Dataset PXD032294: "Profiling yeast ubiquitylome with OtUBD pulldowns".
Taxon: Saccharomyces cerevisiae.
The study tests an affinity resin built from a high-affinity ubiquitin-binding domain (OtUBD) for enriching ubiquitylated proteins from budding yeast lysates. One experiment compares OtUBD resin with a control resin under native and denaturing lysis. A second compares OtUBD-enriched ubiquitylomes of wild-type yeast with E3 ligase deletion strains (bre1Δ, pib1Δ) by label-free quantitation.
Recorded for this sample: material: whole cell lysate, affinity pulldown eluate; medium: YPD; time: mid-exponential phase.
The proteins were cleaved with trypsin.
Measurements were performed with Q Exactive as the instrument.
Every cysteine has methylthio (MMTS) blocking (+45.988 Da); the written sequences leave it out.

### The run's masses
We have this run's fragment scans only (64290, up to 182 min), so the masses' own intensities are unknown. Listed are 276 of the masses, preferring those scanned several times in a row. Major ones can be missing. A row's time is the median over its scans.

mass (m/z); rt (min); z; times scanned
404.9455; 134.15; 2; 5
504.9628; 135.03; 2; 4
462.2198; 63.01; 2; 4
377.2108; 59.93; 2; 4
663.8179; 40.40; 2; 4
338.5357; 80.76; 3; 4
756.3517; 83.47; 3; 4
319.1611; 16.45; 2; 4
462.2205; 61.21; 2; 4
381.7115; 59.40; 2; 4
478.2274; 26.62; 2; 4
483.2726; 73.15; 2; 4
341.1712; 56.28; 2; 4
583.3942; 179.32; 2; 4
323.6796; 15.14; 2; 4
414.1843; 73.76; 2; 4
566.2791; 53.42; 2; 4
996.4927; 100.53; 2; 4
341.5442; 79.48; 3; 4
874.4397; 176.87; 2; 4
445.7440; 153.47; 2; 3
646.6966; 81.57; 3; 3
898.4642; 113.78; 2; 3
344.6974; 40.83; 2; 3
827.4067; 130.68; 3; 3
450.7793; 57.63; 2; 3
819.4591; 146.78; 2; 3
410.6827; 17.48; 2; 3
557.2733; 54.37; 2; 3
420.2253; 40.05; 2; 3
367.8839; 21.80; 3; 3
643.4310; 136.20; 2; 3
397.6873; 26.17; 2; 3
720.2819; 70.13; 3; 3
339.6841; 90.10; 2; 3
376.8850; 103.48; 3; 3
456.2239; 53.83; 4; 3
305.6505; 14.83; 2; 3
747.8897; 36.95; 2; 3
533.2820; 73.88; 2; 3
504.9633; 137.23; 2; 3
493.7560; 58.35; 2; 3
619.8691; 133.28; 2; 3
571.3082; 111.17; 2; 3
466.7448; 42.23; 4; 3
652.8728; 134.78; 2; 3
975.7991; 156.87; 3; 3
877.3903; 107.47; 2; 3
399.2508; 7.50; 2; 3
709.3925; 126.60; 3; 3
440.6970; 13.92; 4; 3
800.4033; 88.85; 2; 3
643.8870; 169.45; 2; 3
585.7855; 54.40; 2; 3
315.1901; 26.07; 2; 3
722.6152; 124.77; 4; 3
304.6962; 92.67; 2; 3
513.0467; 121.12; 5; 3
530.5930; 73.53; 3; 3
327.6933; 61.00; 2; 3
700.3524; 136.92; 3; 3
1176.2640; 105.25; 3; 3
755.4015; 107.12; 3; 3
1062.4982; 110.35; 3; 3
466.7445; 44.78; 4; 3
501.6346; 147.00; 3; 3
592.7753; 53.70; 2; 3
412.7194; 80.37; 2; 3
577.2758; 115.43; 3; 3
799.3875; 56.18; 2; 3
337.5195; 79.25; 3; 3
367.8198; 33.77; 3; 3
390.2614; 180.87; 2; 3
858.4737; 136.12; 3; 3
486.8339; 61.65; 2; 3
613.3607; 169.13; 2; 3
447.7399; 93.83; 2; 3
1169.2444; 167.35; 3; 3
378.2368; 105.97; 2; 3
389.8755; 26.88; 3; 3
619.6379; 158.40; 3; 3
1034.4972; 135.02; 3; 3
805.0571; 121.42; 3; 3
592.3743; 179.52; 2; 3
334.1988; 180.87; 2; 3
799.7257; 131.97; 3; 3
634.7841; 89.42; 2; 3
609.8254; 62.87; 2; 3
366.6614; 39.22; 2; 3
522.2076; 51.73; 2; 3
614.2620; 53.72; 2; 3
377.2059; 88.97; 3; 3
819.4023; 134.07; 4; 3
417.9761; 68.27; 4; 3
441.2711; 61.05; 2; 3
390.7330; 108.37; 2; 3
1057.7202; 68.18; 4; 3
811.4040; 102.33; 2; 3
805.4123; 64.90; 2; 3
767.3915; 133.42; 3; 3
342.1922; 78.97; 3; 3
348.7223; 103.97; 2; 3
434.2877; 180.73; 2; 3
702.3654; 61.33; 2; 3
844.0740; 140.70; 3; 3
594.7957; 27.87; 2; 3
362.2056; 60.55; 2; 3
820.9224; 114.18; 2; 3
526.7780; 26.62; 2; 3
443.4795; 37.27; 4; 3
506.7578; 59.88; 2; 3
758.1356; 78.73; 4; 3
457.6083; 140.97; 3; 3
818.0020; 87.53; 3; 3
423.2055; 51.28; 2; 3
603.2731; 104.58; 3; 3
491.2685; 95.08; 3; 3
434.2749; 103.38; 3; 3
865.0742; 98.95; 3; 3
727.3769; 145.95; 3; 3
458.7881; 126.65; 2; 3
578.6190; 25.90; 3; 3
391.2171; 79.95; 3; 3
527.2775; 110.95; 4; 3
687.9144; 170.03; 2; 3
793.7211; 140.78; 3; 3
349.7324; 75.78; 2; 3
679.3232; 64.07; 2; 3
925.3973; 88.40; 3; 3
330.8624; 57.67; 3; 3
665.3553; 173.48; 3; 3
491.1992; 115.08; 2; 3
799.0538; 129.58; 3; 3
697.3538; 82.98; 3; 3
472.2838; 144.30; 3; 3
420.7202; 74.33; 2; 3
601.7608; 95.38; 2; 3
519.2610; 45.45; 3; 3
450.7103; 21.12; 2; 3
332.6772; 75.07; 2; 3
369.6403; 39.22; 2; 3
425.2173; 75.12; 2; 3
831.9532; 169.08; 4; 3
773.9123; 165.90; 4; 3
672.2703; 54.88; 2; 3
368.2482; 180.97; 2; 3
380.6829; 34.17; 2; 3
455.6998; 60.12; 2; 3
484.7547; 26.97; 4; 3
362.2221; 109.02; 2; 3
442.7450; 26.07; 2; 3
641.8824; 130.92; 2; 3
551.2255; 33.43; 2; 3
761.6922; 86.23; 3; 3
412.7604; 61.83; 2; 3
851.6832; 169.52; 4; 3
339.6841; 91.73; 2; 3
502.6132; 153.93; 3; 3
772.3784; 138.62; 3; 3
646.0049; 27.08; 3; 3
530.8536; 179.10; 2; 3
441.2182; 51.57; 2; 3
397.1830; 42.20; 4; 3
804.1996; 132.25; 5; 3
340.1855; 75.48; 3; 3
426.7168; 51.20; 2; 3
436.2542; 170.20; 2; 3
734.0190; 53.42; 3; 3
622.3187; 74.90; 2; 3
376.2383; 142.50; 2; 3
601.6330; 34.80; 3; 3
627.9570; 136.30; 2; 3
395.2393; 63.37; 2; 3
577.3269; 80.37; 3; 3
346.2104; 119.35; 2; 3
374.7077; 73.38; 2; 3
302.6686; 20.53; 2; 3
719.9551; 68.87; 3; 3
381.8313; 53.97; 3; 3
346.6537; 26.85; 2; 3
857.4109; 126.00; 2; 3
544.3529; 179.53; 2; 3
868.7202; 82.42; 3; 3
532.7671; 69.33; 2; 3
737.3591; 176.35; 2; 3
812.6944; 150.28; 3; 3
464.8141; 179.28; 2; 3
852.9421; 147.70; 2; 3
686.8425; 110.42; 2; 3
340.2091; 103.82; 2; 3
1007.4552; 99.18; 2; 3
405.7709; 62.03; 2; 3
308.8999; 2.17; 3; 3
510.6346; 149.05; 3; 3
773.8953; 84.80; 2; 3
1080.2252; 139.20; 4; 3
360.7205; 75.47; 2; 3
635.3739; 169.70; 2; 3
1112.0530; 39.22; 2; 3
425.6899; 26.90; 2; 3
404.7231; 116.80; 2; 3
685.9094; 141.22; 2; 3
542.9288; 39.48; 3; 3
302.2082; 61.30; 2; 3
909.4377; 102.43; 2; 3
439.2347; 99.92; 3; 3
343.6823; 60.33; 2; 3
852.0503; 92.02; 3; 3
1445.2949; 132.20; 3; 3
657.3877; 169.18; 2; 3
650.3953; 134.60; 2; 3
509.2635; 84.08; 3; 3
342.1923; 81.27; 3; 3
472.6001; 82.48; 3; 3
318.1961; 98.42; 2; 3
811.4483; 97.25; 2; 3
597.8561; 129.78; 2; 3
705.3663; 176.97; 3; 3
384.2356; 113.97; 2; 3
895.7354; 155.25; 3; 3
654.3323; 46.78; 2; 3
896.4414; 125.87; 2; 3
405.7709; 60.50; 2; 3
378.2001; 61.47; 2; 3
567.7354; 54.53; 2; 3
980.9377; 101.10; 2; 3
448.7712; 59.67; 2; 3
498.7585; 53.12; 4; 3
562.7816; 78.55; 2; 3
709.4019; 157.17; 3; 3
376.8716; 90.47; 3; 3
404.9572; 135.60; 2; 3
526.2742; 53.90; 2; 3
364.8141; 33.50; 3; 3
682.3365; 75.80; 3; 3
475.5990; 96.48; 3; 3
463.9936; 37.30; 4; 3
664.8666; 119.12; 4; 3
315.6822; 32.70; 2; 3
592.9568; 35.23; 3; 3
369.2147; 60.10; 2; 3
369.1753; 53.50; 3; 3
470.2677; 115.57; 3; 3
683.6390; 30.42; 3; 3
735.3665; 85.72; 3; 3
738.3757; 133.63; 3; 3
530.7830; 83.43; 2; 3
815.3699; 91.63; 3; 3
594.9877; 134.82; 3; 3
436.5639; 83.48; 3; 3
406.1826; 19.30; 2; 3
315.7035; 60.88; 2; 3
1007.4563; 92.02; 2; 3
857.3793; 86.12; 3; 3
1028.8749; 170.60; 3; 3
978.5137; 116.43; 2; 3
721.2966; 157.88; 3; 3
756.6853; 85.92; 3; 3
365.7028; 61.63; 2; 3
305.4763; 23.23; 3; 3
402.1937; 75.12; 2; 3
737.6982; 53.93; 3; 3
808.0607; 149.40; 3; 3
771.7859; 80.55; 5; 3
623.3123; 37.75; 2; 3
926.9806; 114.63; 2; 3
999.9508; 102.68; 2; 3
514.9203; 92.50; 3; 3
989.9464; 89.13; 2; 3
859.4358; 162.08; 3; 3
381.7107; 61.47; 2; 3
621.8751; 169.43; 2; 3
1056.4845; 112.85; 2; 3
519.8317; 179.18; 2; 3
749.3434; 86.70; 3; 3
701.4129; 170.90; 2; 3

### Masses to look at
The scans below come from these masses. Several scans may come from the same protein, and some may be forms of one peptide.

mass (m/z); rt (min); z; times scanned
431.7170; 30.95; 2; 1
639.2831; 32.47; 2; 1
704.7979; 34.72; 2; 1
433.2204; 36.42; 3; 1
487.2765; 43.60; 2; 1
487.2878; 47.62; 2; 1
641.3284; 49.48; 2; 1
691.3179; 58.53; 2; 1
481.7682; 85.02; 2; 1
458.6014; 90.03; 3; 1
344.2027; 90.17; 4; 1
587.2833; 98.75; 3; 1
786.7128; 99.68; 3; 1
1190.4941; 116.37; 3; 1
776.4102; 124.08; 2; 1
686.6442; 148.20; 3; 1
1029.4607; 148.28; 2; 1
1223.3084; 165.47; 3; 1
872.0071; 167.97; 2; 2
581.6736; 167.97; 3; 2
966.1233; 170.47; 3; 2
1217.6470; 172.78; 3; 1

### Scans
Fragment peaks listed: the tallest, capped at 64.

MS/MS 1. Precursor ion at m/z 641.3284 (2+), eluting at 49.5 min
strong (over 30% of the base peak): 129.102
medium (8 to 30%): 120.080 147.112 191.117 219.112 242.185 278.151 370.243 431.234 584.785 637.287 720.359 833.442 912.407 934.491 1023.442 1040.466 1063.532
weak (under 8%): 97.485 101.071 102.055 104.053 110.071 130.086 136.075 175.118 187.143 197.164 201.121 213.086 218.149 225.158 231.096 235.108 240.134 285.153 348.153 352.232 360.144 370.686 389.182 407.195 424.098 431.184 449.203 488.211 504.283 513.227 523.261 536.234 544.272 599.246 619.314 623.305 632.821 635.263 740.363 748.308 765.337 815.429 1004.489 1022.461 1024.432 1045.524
Explained peaks: y1 (147.11); y2 (278.15); y3 (407.20); y4 (536.23); y5 (637.29); y6 (765.34); y7 (912.41); y8 (1040.47); y9²⁺ (584.79); b2 (242.19); b3 (370.24); b8 (1004.49); y1-H2O (129.10); y1-NH3 (130.09); y3-H2O (389.18); y6-NH3 (748.31); y8-H2O (1022.46); y8-NH3 (1023.44); b2-NH3 (225.16); b3-H2O (352.23); prec-NH3²⁺ (632.82); internal TE-H2O (213.09); internal TE (231.10); immonium Q (101.07); immonium E (102.06); immonium M (104.05); immonium F (120.08)
Best match: LKQFQTEEMK
Posterior probability: 0.99
Next best: none

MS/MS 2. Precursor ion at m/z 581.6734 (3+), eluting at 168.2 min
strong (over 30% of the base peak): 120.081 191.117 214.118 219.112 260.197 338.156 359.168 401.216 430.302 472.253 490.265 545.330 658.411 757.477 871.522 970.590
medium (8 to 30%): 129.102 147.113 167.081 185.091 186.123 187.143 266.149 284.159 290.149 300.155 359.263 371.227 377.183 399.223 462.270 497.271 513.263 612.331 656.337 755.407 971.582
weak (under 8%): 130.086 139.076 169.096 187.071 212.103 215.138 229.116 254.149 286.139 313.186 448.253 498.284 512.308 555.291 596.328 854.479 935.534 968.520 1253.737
Explained peaks: y1 (147.11); y2 (260.20); y3 (359.26); y4 (430.30); y5 (545.33); y6 (658.41); y7 (757.48); y8 (871.52); y9 (970.59); y12 (1253.74); b2 (219.11); b3 (290.15); b4 (377.18); b5 (490.27); y1-H2O (129.10); y1-NH3 (130.09); b4-H2O (359.17); b5-H2O (472.25); b7-H2O (656.34); b8-H2O (755.41); b9-H2O (854.48); b10-H2O (968.52); a2 (191.12); a5 (462.27); internal PS-H2O (167.08); internal PS (185.09); internal VN-CO (186.12); internal DA (187.07); internal VN (214.12); internal LD (229.12); internal PSV-H2O (266.15); internal PSV (284.16); internal DAV (286.14); internal LDA (300.16); internal VVN (313.19); internal VLDA (399.22); internal PSVVN (497.27); immonium F (120.08)
Best match: FAASIPSVVNVLDAVIK
Posterior probability: 0.99
Next best: none

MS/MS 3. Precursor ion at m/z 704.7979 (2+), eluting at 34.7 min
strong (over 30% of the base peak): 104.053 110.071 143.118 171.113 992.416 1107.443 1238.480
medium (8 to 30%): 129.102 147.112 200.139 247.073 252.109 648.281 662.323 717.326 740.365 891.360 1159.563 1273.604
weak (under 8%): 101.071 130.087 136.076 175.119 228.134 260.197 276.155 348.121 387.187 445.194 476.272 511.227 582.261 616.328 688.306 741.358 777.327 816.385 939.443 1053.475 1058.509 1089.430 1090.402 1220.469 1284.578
Explained peaks: y1 (147.11); y2 (276.16); y5 (648.28); y6 (777.33); y7 (891.36); y8 (992.42); y9 (1107.44); y10 (1238.48); b2 (171.11); y1-H2O (129.10); y1-NH3 (130.09); y3-H2O (387.19); y9-H2O (1089.43); y10-H2O (1220.47); a2 (143.12); internal MD (247.07); internal MDT (348.12); immonium M (104.05)
Best match: AVMDTNENEEEK
Posterior probability: 0.99
Next best: none

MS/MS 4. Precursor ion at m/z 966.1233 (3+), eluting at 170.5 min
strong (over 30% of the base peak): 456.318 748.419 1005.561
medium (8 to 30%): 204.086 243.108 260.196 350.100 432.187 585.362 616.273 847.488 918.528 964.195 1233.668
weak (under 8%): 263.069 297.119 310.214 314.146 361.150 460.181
Explained peaks: y2 (260.20); y4 (456.32); y5 (585.36); y6 (748.42); y7 (847.49); y8 (918.53); y9 (1005.56); y11 (1233.67); b3 (243.11); b4 (314.15); b4-NH3 (297.12); b5-NH3 (460.18); b7-NH3 (616.27); internal M[Oxidation]D (263.07); internal PVL (310.21); internal SM[Oxidation]D (350.10)
Best match: GNAAYGVGLLCEYASM[Oxidation]DISAVYEPVLK isolated at M+1
Posterior probability: 0.90
Next best: none

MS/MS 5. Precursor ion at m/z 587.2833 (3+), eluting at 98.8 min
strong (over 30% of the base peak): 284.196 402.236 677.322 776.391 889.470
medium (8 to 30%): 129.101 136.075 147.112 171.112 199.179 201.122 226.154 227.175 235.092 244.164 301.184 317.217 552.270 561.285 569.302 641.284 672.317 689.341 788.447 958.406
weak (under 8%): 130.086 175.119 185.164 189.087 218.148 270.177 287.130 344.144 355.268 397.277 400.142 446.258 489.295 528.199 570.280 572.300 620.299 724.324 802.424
Explained peaks: y1 (147.11); y2 (218.15); y3 (317.22); y4 (446.26); y5 (561.29); y6 (689.34); y7 (802.42); b3 (400.14); b4 (528.20); b5 (641.28); b8 (958.41); y1-H2O (129.10); y1-NH3 (130.09); y2-NH3 (201.12); y6-NH3 (672.32); b6-H2O (724.32); a2 (235.09); internal DEV (344.14)
Best match: CIHQLTTDLQDEVAK
Posterior probability: 0.99
Next best: none

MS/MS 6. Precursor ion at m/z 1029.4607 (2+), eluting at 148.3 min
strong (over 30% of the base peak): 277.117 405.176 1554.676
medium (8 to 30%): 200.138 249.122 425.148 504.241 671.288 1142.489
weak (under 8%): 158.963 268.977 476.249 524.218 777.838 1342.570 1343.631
Explained peaks: y3 (425.15); y4 (524.22); y5 (671.29); y9 (1142.49); y13 (1554.68); y13²⁺ (777.84); b2 (277.12); b3 (405.18); b4 (504.24); a2 (249.12); a4 (476.25)
Best match: FEQVPDSLDDQIFVCEK
Posterior probability: 0.90
Next best: none

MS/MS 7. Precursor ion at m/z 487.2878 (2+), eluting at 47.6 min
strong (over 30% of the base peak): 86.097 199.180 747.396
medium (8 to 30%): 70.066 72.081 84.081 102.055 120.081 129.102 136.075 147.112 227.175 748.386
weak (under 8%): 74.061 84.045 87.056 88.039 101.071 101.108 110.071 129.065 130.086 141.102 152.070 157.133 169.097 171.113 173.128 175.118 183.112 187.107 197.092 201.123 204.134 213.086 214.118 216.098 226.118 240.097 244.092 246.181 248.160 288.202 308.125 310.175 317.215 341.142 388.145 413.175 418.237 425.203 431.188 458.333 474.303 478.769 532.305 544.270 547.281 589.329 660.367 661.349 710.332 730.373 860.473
Explained peaks: y1 (147.11); y2 (204.13); y3 (317.22); y5 (532.31); y6 (660.37); y7 (747.40); y8 (860.47); b2 (227.18); y1-H2O (129.10); y1-NH3 (130.09); y2-NH3 (187.11); y7-NH3 (730.37); a2 (199.18); prec-NH3²⁺ (478.77); internal LG (171.11); internal IS-CO (173.13); internal IS-H2O (183.11); internal IS (201.12); internal SQ (216.10); internal SQSQ (431.19); immonium Q-NH3 (84.05); immonium K-NH3 (84.08); immonium L/I (86.10); immonium Q (101.07); immonium K (101.11)
Best match: LISQSQLGK
Posterior probability: 0.99
Next best: none

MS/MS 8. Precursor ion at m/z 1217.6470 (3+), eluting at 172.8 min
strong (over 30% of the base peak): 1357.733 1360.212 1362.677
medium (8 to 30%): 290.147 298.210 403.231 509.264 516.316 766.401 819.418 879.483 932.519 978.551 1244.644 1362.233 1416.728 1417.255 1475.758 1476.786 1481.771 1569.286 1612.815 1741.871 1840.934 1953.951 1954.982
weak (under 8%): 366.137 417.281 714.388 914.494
Explained peaks: y12 (1362.68); y13 (1475.76); y14 (1612.82); y15 (1741.87); y16 (1840.93); y25²⁺ (1360.21); b3 (298.21); b5 (516.32); b8 (819.42); b9 (932.52); b9-H2O (914.49); internal AFA (290.15); internal LAFA (403.23)
Best match: LLAFASSELPPSQVASVIVEHIPAMLQSANVFER
Posterior probability: 0.90
Next best: none

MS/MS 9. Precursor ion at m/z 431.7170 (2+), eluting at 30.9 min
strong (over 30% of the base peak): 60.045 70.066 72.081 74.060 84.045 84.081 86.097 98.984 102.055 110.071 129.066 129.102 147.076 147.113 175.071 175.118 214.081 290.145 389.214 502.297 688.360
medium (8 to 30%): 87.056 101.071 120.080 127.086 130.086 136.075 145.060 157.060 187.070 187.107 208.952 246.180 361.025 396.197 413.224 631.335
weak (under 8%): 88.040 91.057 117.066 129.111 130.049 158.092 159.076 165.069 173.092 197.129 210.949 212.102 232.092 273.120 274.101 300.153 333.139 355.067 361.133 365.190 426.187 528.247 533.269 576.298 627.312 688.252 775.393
Explained peaks: y1 (175.12); y2 (290.15); y3 (389.21); y4 (502.30); y5 (631.34); y6 (688.36); y7 (775.39); b2 (175.07); b3 (232.09); b4 (361.13); y1-NH3 (158.09); y2-NH3 (273.12); b2-H2O (157.06); b3-H2O (214.08); a1 (60.05); a2 (147.08); a4 (333.14); internal SG-CO (117.07); internal SG (145.06); internal GE-CO (159.08); internal GE (187.07); internal SGE (274.10); internal GEI (300.15); immonium V (72.08); immonium E-H2O (84.05); immonium L/I (86.10); immonium D (88.04); immonium E (102.06)
Best match: SSGEIVDR
Posterior probability: 0.99
Next best: none

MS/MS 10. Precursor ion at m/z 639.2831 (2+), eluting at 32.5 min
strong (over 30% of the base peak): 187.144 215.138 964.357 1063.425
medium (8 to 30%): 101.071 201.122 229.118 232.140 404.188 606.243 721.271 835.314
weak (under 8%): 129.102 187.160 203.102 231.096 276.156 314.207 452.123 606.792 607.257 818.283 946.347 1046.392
Explained peaks: y2 (232.14); y4 (404.19); y6 (606.24); y7 (721.27); y8 (835.31); y9 (964.36); y10 (1063.43); b2 (215.14); b3 (314.21); y8-NH3 (818.28); y9-H2O (946.35); y10-NH3 (1046.39); a2 (187.14); internal VE-CO (201.12); internal VE (229.12)
Best match: TIVENDSDGDGR
Posterior probability: 0.99
Next best: none

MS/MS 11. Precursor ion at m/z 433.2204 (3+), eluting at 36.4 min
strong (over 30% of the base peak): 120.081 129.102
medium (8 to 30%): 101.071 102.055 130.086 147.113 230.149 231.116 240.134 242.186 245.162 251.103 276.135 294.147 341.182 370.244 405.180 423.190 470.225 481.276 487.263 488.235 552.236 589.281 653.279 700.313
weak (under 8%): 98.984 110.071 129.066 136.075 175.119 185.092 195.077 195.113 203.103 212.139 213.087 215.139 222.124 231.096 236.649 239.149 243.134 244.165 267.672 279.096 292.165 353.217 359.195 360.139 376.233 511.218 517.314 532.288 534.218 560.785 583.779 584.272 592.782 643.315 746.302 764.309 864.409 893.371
Compared with scan 1, the neutral mass is about 16.00 Da heavier. The peaks in common include that scan's b2, b3 and y1. Moved by the same mass, divided by the ion's charge: scan 1's y2 to 294.15, y3 to 423.19, y4 to 552.24, y5 to 653.28, y9²⁺ to 592.78.
Explained peaks: y1 (147.11); y2 (294.15); y3 (423.19); y4 (552.24); y5 (653.28); y9²⁺ (592.78); b2 (242.19); b3 (370.24); b4 (517.31); y1-H2O (129.10); y1-NH3 (130.09); y2-CH4SO (230.15); y2-H2O (276.14); y3-CH4SO (359.20); y3-H2O (405.18); y4-CH4SO (488.24); y4-H2O (534.22); y5-CH4SO (589.28); y6-NH3 (764.31); y7-CH4SO (864.41); y9-CH4SO²⁺ (560.79); y9-H2O²⁺ (583.78); y9-NH3²⁺ (584.27); b3-NH3 (353.22); internal TEE (360.14); internal KQFQ (532.29); immonium Q (101.07); immonium E (102.06); immonium F (120.08)
Best match: LKQFQTEEM[Oxidation]K
Posterior probability: 0.99
Next best: none

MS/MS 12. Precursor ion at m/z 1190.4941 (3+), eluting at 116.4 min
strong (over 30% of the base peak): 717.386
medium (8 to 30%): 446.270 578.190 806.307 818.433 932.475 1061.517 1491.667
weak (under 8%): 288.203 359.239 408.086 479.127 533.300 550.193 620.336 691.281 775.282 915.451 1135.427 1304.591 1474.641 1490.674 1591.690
Explained peaks: y2 (288.20); y3 (359.24); y4 (446.27); y5 (533.30); y6 (620.34); y7 (717.39); y8 (818.43); y9 (932.48); y10 (1061.52); y12 (1304.59); y14 (1490.67); y15 (1591.69); b5 (578.19); b6 (691.28); b7 (806.31); b10 (1135.43); y9-NH3 (915.45); internal CEE (408.09); internal ACEE (479.13)
Best match: VACEEIDVDDELNNEDETGENEENTPSSSAIR
Posterior probability: 0.99
Next best: none

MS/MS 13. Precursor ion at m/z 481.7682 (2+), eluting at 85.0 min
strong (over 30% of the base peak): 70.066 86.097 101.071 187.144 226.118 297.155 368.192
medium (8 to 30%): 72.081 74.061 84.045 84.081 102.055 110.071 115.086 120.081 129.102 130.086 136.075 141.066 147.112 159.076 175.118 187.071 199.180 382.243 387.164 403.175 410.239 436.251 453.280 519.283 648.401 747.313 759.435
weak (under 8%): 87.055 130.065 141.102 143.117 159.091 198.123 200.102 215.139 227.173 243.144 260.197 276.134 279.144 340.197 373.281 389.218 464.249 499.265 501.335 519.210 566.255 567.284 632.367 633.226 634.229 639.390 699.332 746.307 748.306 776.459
Explained peaks: y1 (147.11); y2 (260.20); y3 (373.28); y4 (501.34); y5 (648.40); y6 (776.46); b2 (187.07); y1-H2O (129.10); y1-NH3 (130.09); y6-NH3 (759.44); a2 (159.08); internal FQL (389.22); immonium E-H2O (84.05); immonium K-NH3 (84.08); immonium L/I (86.10); immonium Q (101.07); immonium E (102.06); immonium F (120.08)
Best match: GEQFQLIK
Posterior probability: 0.99
Next best: none

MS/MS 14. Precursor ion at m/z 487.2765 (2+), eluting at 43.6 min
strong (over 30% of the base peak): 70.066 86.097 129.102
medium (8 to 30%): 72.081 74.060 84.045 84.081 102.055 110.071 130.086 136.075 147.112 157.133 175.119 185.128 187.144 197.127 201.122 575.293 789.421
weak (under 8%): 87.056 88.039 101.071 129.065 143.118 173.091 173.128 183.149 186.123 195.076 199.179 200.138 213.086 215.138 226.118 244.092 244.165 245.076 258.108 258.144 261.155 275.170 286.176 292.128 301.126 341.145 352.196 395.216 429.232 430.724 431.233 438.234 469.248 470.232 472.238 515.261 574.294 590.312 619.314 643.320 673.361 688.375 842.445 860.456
Explained peaks: y1 (147.11); y2 (275.17); y3 (438.23); y4 (575.29); y5 (688.38); y6 (789.42); y6²⁺ (395.22); y7 (860.46); b2 (185.13); b3 (286.18); y1-H2O (129.10); y1-NH3 (130.09); y2-NH3 (258.14); y7-H2O (842.45); a2 (157.13); internal AT (173.09); internal TL-CO (187.14); internal TL-H2O (197.13); internal TL (215.14); internal YQ (292.13); internal HY (301.13); internal TLH (352.20); internal TLHY (515.26); immonium T (74.06); immonium Q-NH3 (84.05); immonium K-NH3 (84.08); immonium L/I (86.10); immonium Q (101.07); immonium H (110.07); immonium Y (136.08)
Best match: LATLHYQK
Posterior probability: 0.99
Next best: none

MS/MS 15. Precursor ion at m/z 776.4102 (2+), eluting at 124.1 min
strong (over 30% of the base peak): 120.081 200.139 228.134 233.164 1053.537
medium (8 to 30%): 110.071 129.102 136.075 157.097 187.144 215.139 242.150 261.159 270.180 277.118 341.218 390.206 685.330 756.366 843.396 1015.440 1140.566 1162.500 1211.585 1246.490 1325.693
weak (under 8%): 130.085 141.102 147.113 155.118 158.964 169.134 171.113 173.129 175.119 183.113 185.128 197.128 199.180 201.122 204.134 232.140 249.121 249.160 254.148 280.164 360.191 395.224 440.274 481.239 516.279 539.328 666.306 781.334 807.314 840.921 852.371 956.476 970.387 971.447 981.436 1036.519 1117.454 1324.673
Explained peaks: y1 (147.11); y2 (204.13); y4 (481.24); y6 (685.33); y7 (756.37); y8 (843.40); y9 (956.48); y10 (1053.54); y11 (1140.57); b2 (228.13); b3 (341.22); y1-H2O (129.10); y1-NH3 (130.09); b4-NH3 (395.22); a2 (200.14); internal LS-CO (173.13); internal LS-H2O (183.11); internal IA (185.13); internal LS (201.12); immonium F (120.08); immonium Y (136.08)
Best match: NIIASPLSAGFNYGK
Posterior probability: 0.99
Next best: none

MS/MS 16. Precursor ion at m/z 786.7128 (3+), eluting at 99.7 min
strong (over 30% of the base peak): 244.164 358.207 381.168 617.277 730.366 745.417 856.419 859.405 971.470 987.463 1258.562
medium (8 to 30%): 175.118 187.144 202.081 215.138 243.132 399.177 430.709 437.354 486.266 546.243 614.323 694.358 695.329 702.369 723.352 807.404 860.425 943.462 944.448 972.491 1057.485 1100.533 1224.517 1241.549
Explained peaks: y2 (244.16); y3 (358.21); y4 (486.27); y5 (614.32); y7 (856.42); y8 (943.46); y9 (1057.49); y11 (1258.56); b3 (399.18); b4 (546.24); b5 (617.28); b6 (730.37); b7 (859.41); b8 (987.46); b9 (1100.53); y11-NH3 (1241.55); y17-H2O²⁺ (971.47); b3-H2O (381.17); a6 (702.37); internal SN (202.08); internal IE-CO (215.14); internal IE (243.13)
Best match: NFHFAIEQISNNSNQQQNPK
Posterior probability: 0.99
Next best: none

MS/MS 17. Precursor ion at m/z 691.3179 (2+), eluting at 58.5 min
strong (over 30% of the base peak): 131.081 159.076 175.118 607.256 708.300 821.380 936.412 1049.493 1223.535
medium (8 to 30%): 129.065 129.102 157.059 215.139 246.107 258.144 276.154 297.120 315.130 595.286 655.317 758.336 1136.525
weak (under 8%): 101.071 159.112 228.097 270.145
Explained peaks: y2 (276.15); y5 (607.26); y6 (708.30); y7 (821.38); y8 (936.41); y9 (1049.49); y10 (1136.53); b2 (159.08); b3 (246.11); y1-H2O (129.10); y2-H2O (258.14); b3-H2O (228.10); b4-H2O (315.13); a2 (131.08); internal LT (215.14)
Best match: SASSLDLTSDEEK
Posterior probability: 0.99
Next best: none

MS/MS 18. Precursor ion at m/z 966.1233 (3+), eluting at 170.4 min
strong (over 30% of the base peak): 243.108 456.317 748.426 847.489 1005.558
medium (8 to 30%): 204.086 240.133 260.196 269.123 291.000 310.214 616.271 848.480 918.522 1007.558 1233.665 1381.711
Explained peaks: y2 (260.20); y4 (456.32); y6 (748.43); y7 (847.49); y8 (918.52); y9 (1005.56); y11 (1233.67); b3 (243.11); b7-NH3 (616.27); internal PVL (310.21)
Best match: GNAAYGVGLLCEYASM[Oxidation]DISAVYEPVLK isolated at M+1
Posterior probability: 0.90
Next best: none

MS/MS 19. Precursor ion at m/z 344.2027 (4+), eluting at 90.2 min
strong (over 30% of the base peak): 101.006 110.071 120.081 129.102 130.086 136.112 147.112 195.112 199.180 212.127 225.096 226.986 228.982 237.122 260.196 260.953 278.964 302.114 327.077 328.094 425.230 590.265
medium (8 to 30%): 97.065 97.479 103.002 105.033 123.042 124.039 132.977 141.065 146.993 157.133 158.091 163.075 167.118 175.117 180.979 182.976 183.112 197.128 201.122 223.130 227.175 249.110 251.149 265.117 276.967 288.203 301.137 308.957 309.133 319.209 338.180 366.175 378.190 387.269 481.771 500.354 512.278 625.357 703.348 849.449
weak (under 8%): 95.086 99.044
Explained peaks: y1 (147.11); y2 (260.20); y4 (512.28); y5 (625.36); y7 (849.45); y7²⁺ (425.23); y8²⁺ (481.77); y1-H2O (129.10); y1-NH3 (130.09); a2 (158.09); internal ISH (338.18); internal LHD (366.18); immonium H (110.07)
Best match: NALLISHLHDLK
Posterior probability: 0.99
Next best: none

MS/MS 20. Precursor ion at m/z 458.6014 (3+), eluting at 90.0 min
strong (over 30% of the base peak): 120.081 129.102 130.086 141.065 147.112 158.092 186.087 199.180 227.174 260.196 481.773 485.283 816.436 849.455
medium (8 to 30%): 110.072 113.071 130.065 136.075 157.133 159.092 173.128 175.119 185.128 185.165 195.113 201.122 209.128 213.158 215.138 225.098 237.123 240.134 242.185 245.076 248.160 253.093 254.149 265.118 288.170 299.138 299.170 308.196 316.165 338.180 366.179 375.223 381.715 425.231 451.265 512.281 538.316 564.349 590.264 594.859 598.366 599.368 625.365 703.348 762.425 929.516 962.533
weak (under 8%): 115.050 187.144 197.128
Same neutral mass as scan 19, in a different charge state and at about the same time. The peaks in common include scan 19's y1, y2, y4, y5, y7, y7²⁺ and y8²⁺.
Explained peaks: y1 (147.11); y2 (260.20); y3 (375.22); y4 (512.28); y5 (625.37); y6 (762.43); y6²⁺ (381.72); y7 (849.46); y7²⁺ (425.23); y8 (962.53); y8²⁺ (481.77); y9²⁺ (538.32); y10²⁺ (594.86); b2 (186.09); b3 (299.17); y1-H2O (129.10); y1-NH3 (130.09); y2-H2O (242.19); a2 (158.09); internal AL-CO (157.13); internal IS-CO (173.13); internal AL (185.13); internal LL-CO (199.18); internal IS (201.12); internal SH (225.10); internal LL (227.17); internal HD (253.09); internal ISH (338.18); internal LHD (366.18); internal LISH (451.27); immonium H (110.07)
Best match: NALLISHLHDLK
Posterior probability: 0.99
Next best: none

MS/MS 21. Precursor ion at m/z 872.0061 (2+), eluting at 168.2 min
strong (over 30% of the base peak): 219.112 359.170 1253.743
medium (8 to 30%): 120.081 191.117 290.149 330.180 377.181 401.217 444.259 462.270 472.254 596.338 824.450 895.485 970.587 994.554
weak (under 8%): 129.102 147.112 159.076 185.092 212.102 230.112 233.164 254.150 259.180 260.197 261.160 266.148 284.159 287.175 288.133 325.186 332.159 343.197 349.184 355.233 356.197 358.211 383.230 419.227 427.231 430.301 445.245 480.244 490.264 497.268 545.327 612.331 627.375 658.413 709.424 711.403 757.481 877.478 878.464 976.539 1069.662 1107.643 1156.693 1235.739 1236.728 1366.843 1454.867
The same neutral mass as scan 2, at another charge and at about the same time. Recurring here: that scan's y1, y2, y4, y5, y6, y7, y9 and y12.
Explained peaks: y1 (147.11); y2 (260.20); y4 (430.30); y5 (545.33); y6 (658.41); y7 (757.48); y9 (970.59); y10 (1069.66); y11 (1156.69); y12 (1253.74); y12²⁺ (627.38); b2 (219.11); b3 (290.15); b4 (377.18); b5 (490.26); y1-H2O (129.10); y12-H2O (1235.74); y12-NH3 (1236.73); b4-H2O (359.17); b5-H2O (472.25); a2 (191.12); a4 (349.18); a5 (462.27); internal AS (159.08); internal PS (185.09); internal AAS-H2O (212.10); internal AAS (230.11); internal PSV-H2O (266.15); internal PSV (284.16); internal AASI (343.20); internal PSVV (383.23); internal PSVVN (497.27); internal PSVVNV (596.34); immonium F (120.08)
Best match: FAASIPSVVNVLDAVIK
Posterior probability: 0.99
Next best: none

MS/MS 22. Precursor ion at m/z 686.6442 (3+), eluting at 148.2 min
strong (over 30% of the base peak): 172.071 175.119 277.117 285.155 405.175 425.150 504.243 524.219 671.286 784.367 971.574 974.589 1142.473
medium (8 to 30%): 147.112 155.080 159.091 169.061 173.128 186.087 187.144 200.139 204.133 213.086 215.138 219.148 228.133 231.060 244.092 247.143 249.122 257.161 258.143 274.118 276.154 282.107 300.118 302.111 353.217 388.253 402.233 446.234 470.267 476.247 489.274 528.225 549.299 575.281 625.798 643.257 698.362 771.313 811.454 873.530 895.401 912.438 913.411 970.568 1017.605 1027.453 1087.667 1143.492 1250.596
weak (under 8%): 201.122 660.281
The same neutral mass as scan 6, in a different charge state and at about the same time. Shared peaks include that scan's b2, b3, b4, y3, y4, y5 and y9.
Explained peaks: y1 (147.11); y2 (276.15); y3 (425.15); y4 (524.22); y5 (671.29); y6 (784.37); y8 (1027.45); y9 (1142.47); b2 (277.12); b3 (405.18); b4 (504.24); y2-H2O (258.14); y7-NH3 (895.40); a2 (249.12); a4 (476.25); internal PDS-H2O (282.11); internal PDS (300.12); internal PDSLD (528.23); internal PDSLDD (643.26)
Best match: FEQVPDSLDDQIFVCEK
Posterior probability: 0.99
Next best: none

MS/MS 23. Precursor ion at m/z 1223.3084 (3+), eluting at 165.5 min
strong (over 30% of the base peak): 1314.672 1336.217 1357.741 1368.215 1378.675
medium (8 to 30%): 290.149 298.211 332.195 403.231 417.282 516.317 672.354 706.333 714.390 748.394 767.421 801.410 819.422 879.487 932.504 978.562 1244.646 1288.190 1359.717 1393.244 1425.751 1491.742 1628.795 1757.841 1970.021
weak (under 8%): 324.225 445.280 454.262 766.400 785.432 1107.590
Explained peaks: y12 (1378.68); y13 (1491.74); y14 (1628.80); y15 (1757.84); y17 (1970.02); y25²⁺ (1368.22); b3 (298.21); b4 (445.28); b5 (516.32); b8 (819.42); b9 (932.50); y12-CH4SO (1314.67); y25-CH4SO²⁺ (1336.22); b8-H2O (801.41); a4 (417.28); internal AFA (290.15); internal LAF (332.20); internal LAFA (403.23)
Best match: LLAFASSELPPSQVASVIVEHIPAM[Oxidation]LQSANVFER isolated at M+1
Posterior probability: 0.90
Next best: none

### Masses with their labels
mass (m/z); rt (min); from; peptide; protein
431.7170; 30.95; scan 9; SSGEIVDR; PSD1
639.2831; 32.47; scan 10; TIVENDSDGDGR; CNB1
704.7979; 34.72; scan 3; AVMDTNENEEEK; FLC2
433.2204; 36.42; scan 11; LKQFQTEEM[Oxidation]K; KAP123
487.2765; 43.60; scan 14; LATLHYQK; RPN6
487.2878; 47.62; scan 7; LISQSQLGK; SIN4
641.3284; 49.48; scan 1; LKQFQTEEMK; KAP123
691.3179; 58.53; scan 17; SASSLDLTSDEEK; PSD1
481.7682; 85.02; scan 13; GEQFQLIK; LAG2
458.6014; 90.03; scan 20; NALLISHLHDLK; CDC11
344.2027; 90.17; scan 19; NALLISHLHDLK; CDC11
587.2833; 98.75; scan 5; CIHQLTTDLQDEVAK; KAP123
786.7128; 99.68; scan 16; NFHFAIEQISNNSNQQQNPK; SIN4
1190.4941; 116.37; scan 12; VACEEIDVDDELNNEDETGENEENTPSSSAIR; KAP123
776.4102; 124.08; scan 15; NIIASPLSAGFNYGK; SIN4
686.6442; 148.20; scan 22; FEQVPDSLDDQIFVCEK; RPN6
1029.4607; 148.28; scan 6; FEQVPDSLDDQIFVCEK; RPN6
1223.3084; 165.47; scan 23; LLAFASSELPPSQVASVIVEHIPAM[Oxidation]LQSANVFER isolated at M+1; KAP123
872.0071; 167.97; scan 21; FAASIPSVVNVLDAVIK; KAP123
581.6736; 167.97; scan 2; FAASIPSVVNVLDAVIK; KAP123
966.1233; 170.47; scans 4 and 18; GNAAYGVGLLCEYASM[Oxidation]DISAVYEPVLK isolated at M+1; KAP123
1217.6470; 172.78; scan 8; LLAFASSELPPSQVASVIVEHIPAMLQSANVFER; KAP123

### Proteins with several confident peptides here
- Scans 1, 2, 4, 5, 8, 11, 12, 18, 21 and 23: 6 peptides of Importin subunit beta-4 (KAP123, P40069). These scans cover residues 208-224, 308-373, 420-434, 922-948 and 1075-1084 of its 1113 residues.
- Scans 6, 14 and 22: 2 peptides of 26S proteasome regulatory subunit RPN6 (RPN6, Q12377). These scans cover residues 104-120 and 141-148 of its 434 residues.
- Scans 7, 15 and 16: 3 peptides of Mediator of RNA polymerase II transcription subunit 16 (SIN4, P32259). These scans cover residues 475-483, 486-500 and 665-684 of its 974 residues.
- Scans 9 and 17: 2 peptides of Phosphatidylserine decarboxylase proenzyme 1, mitochondrial (PSD1, P39006). These scans cover residues 55-62 and 251-263 of its 500 residues.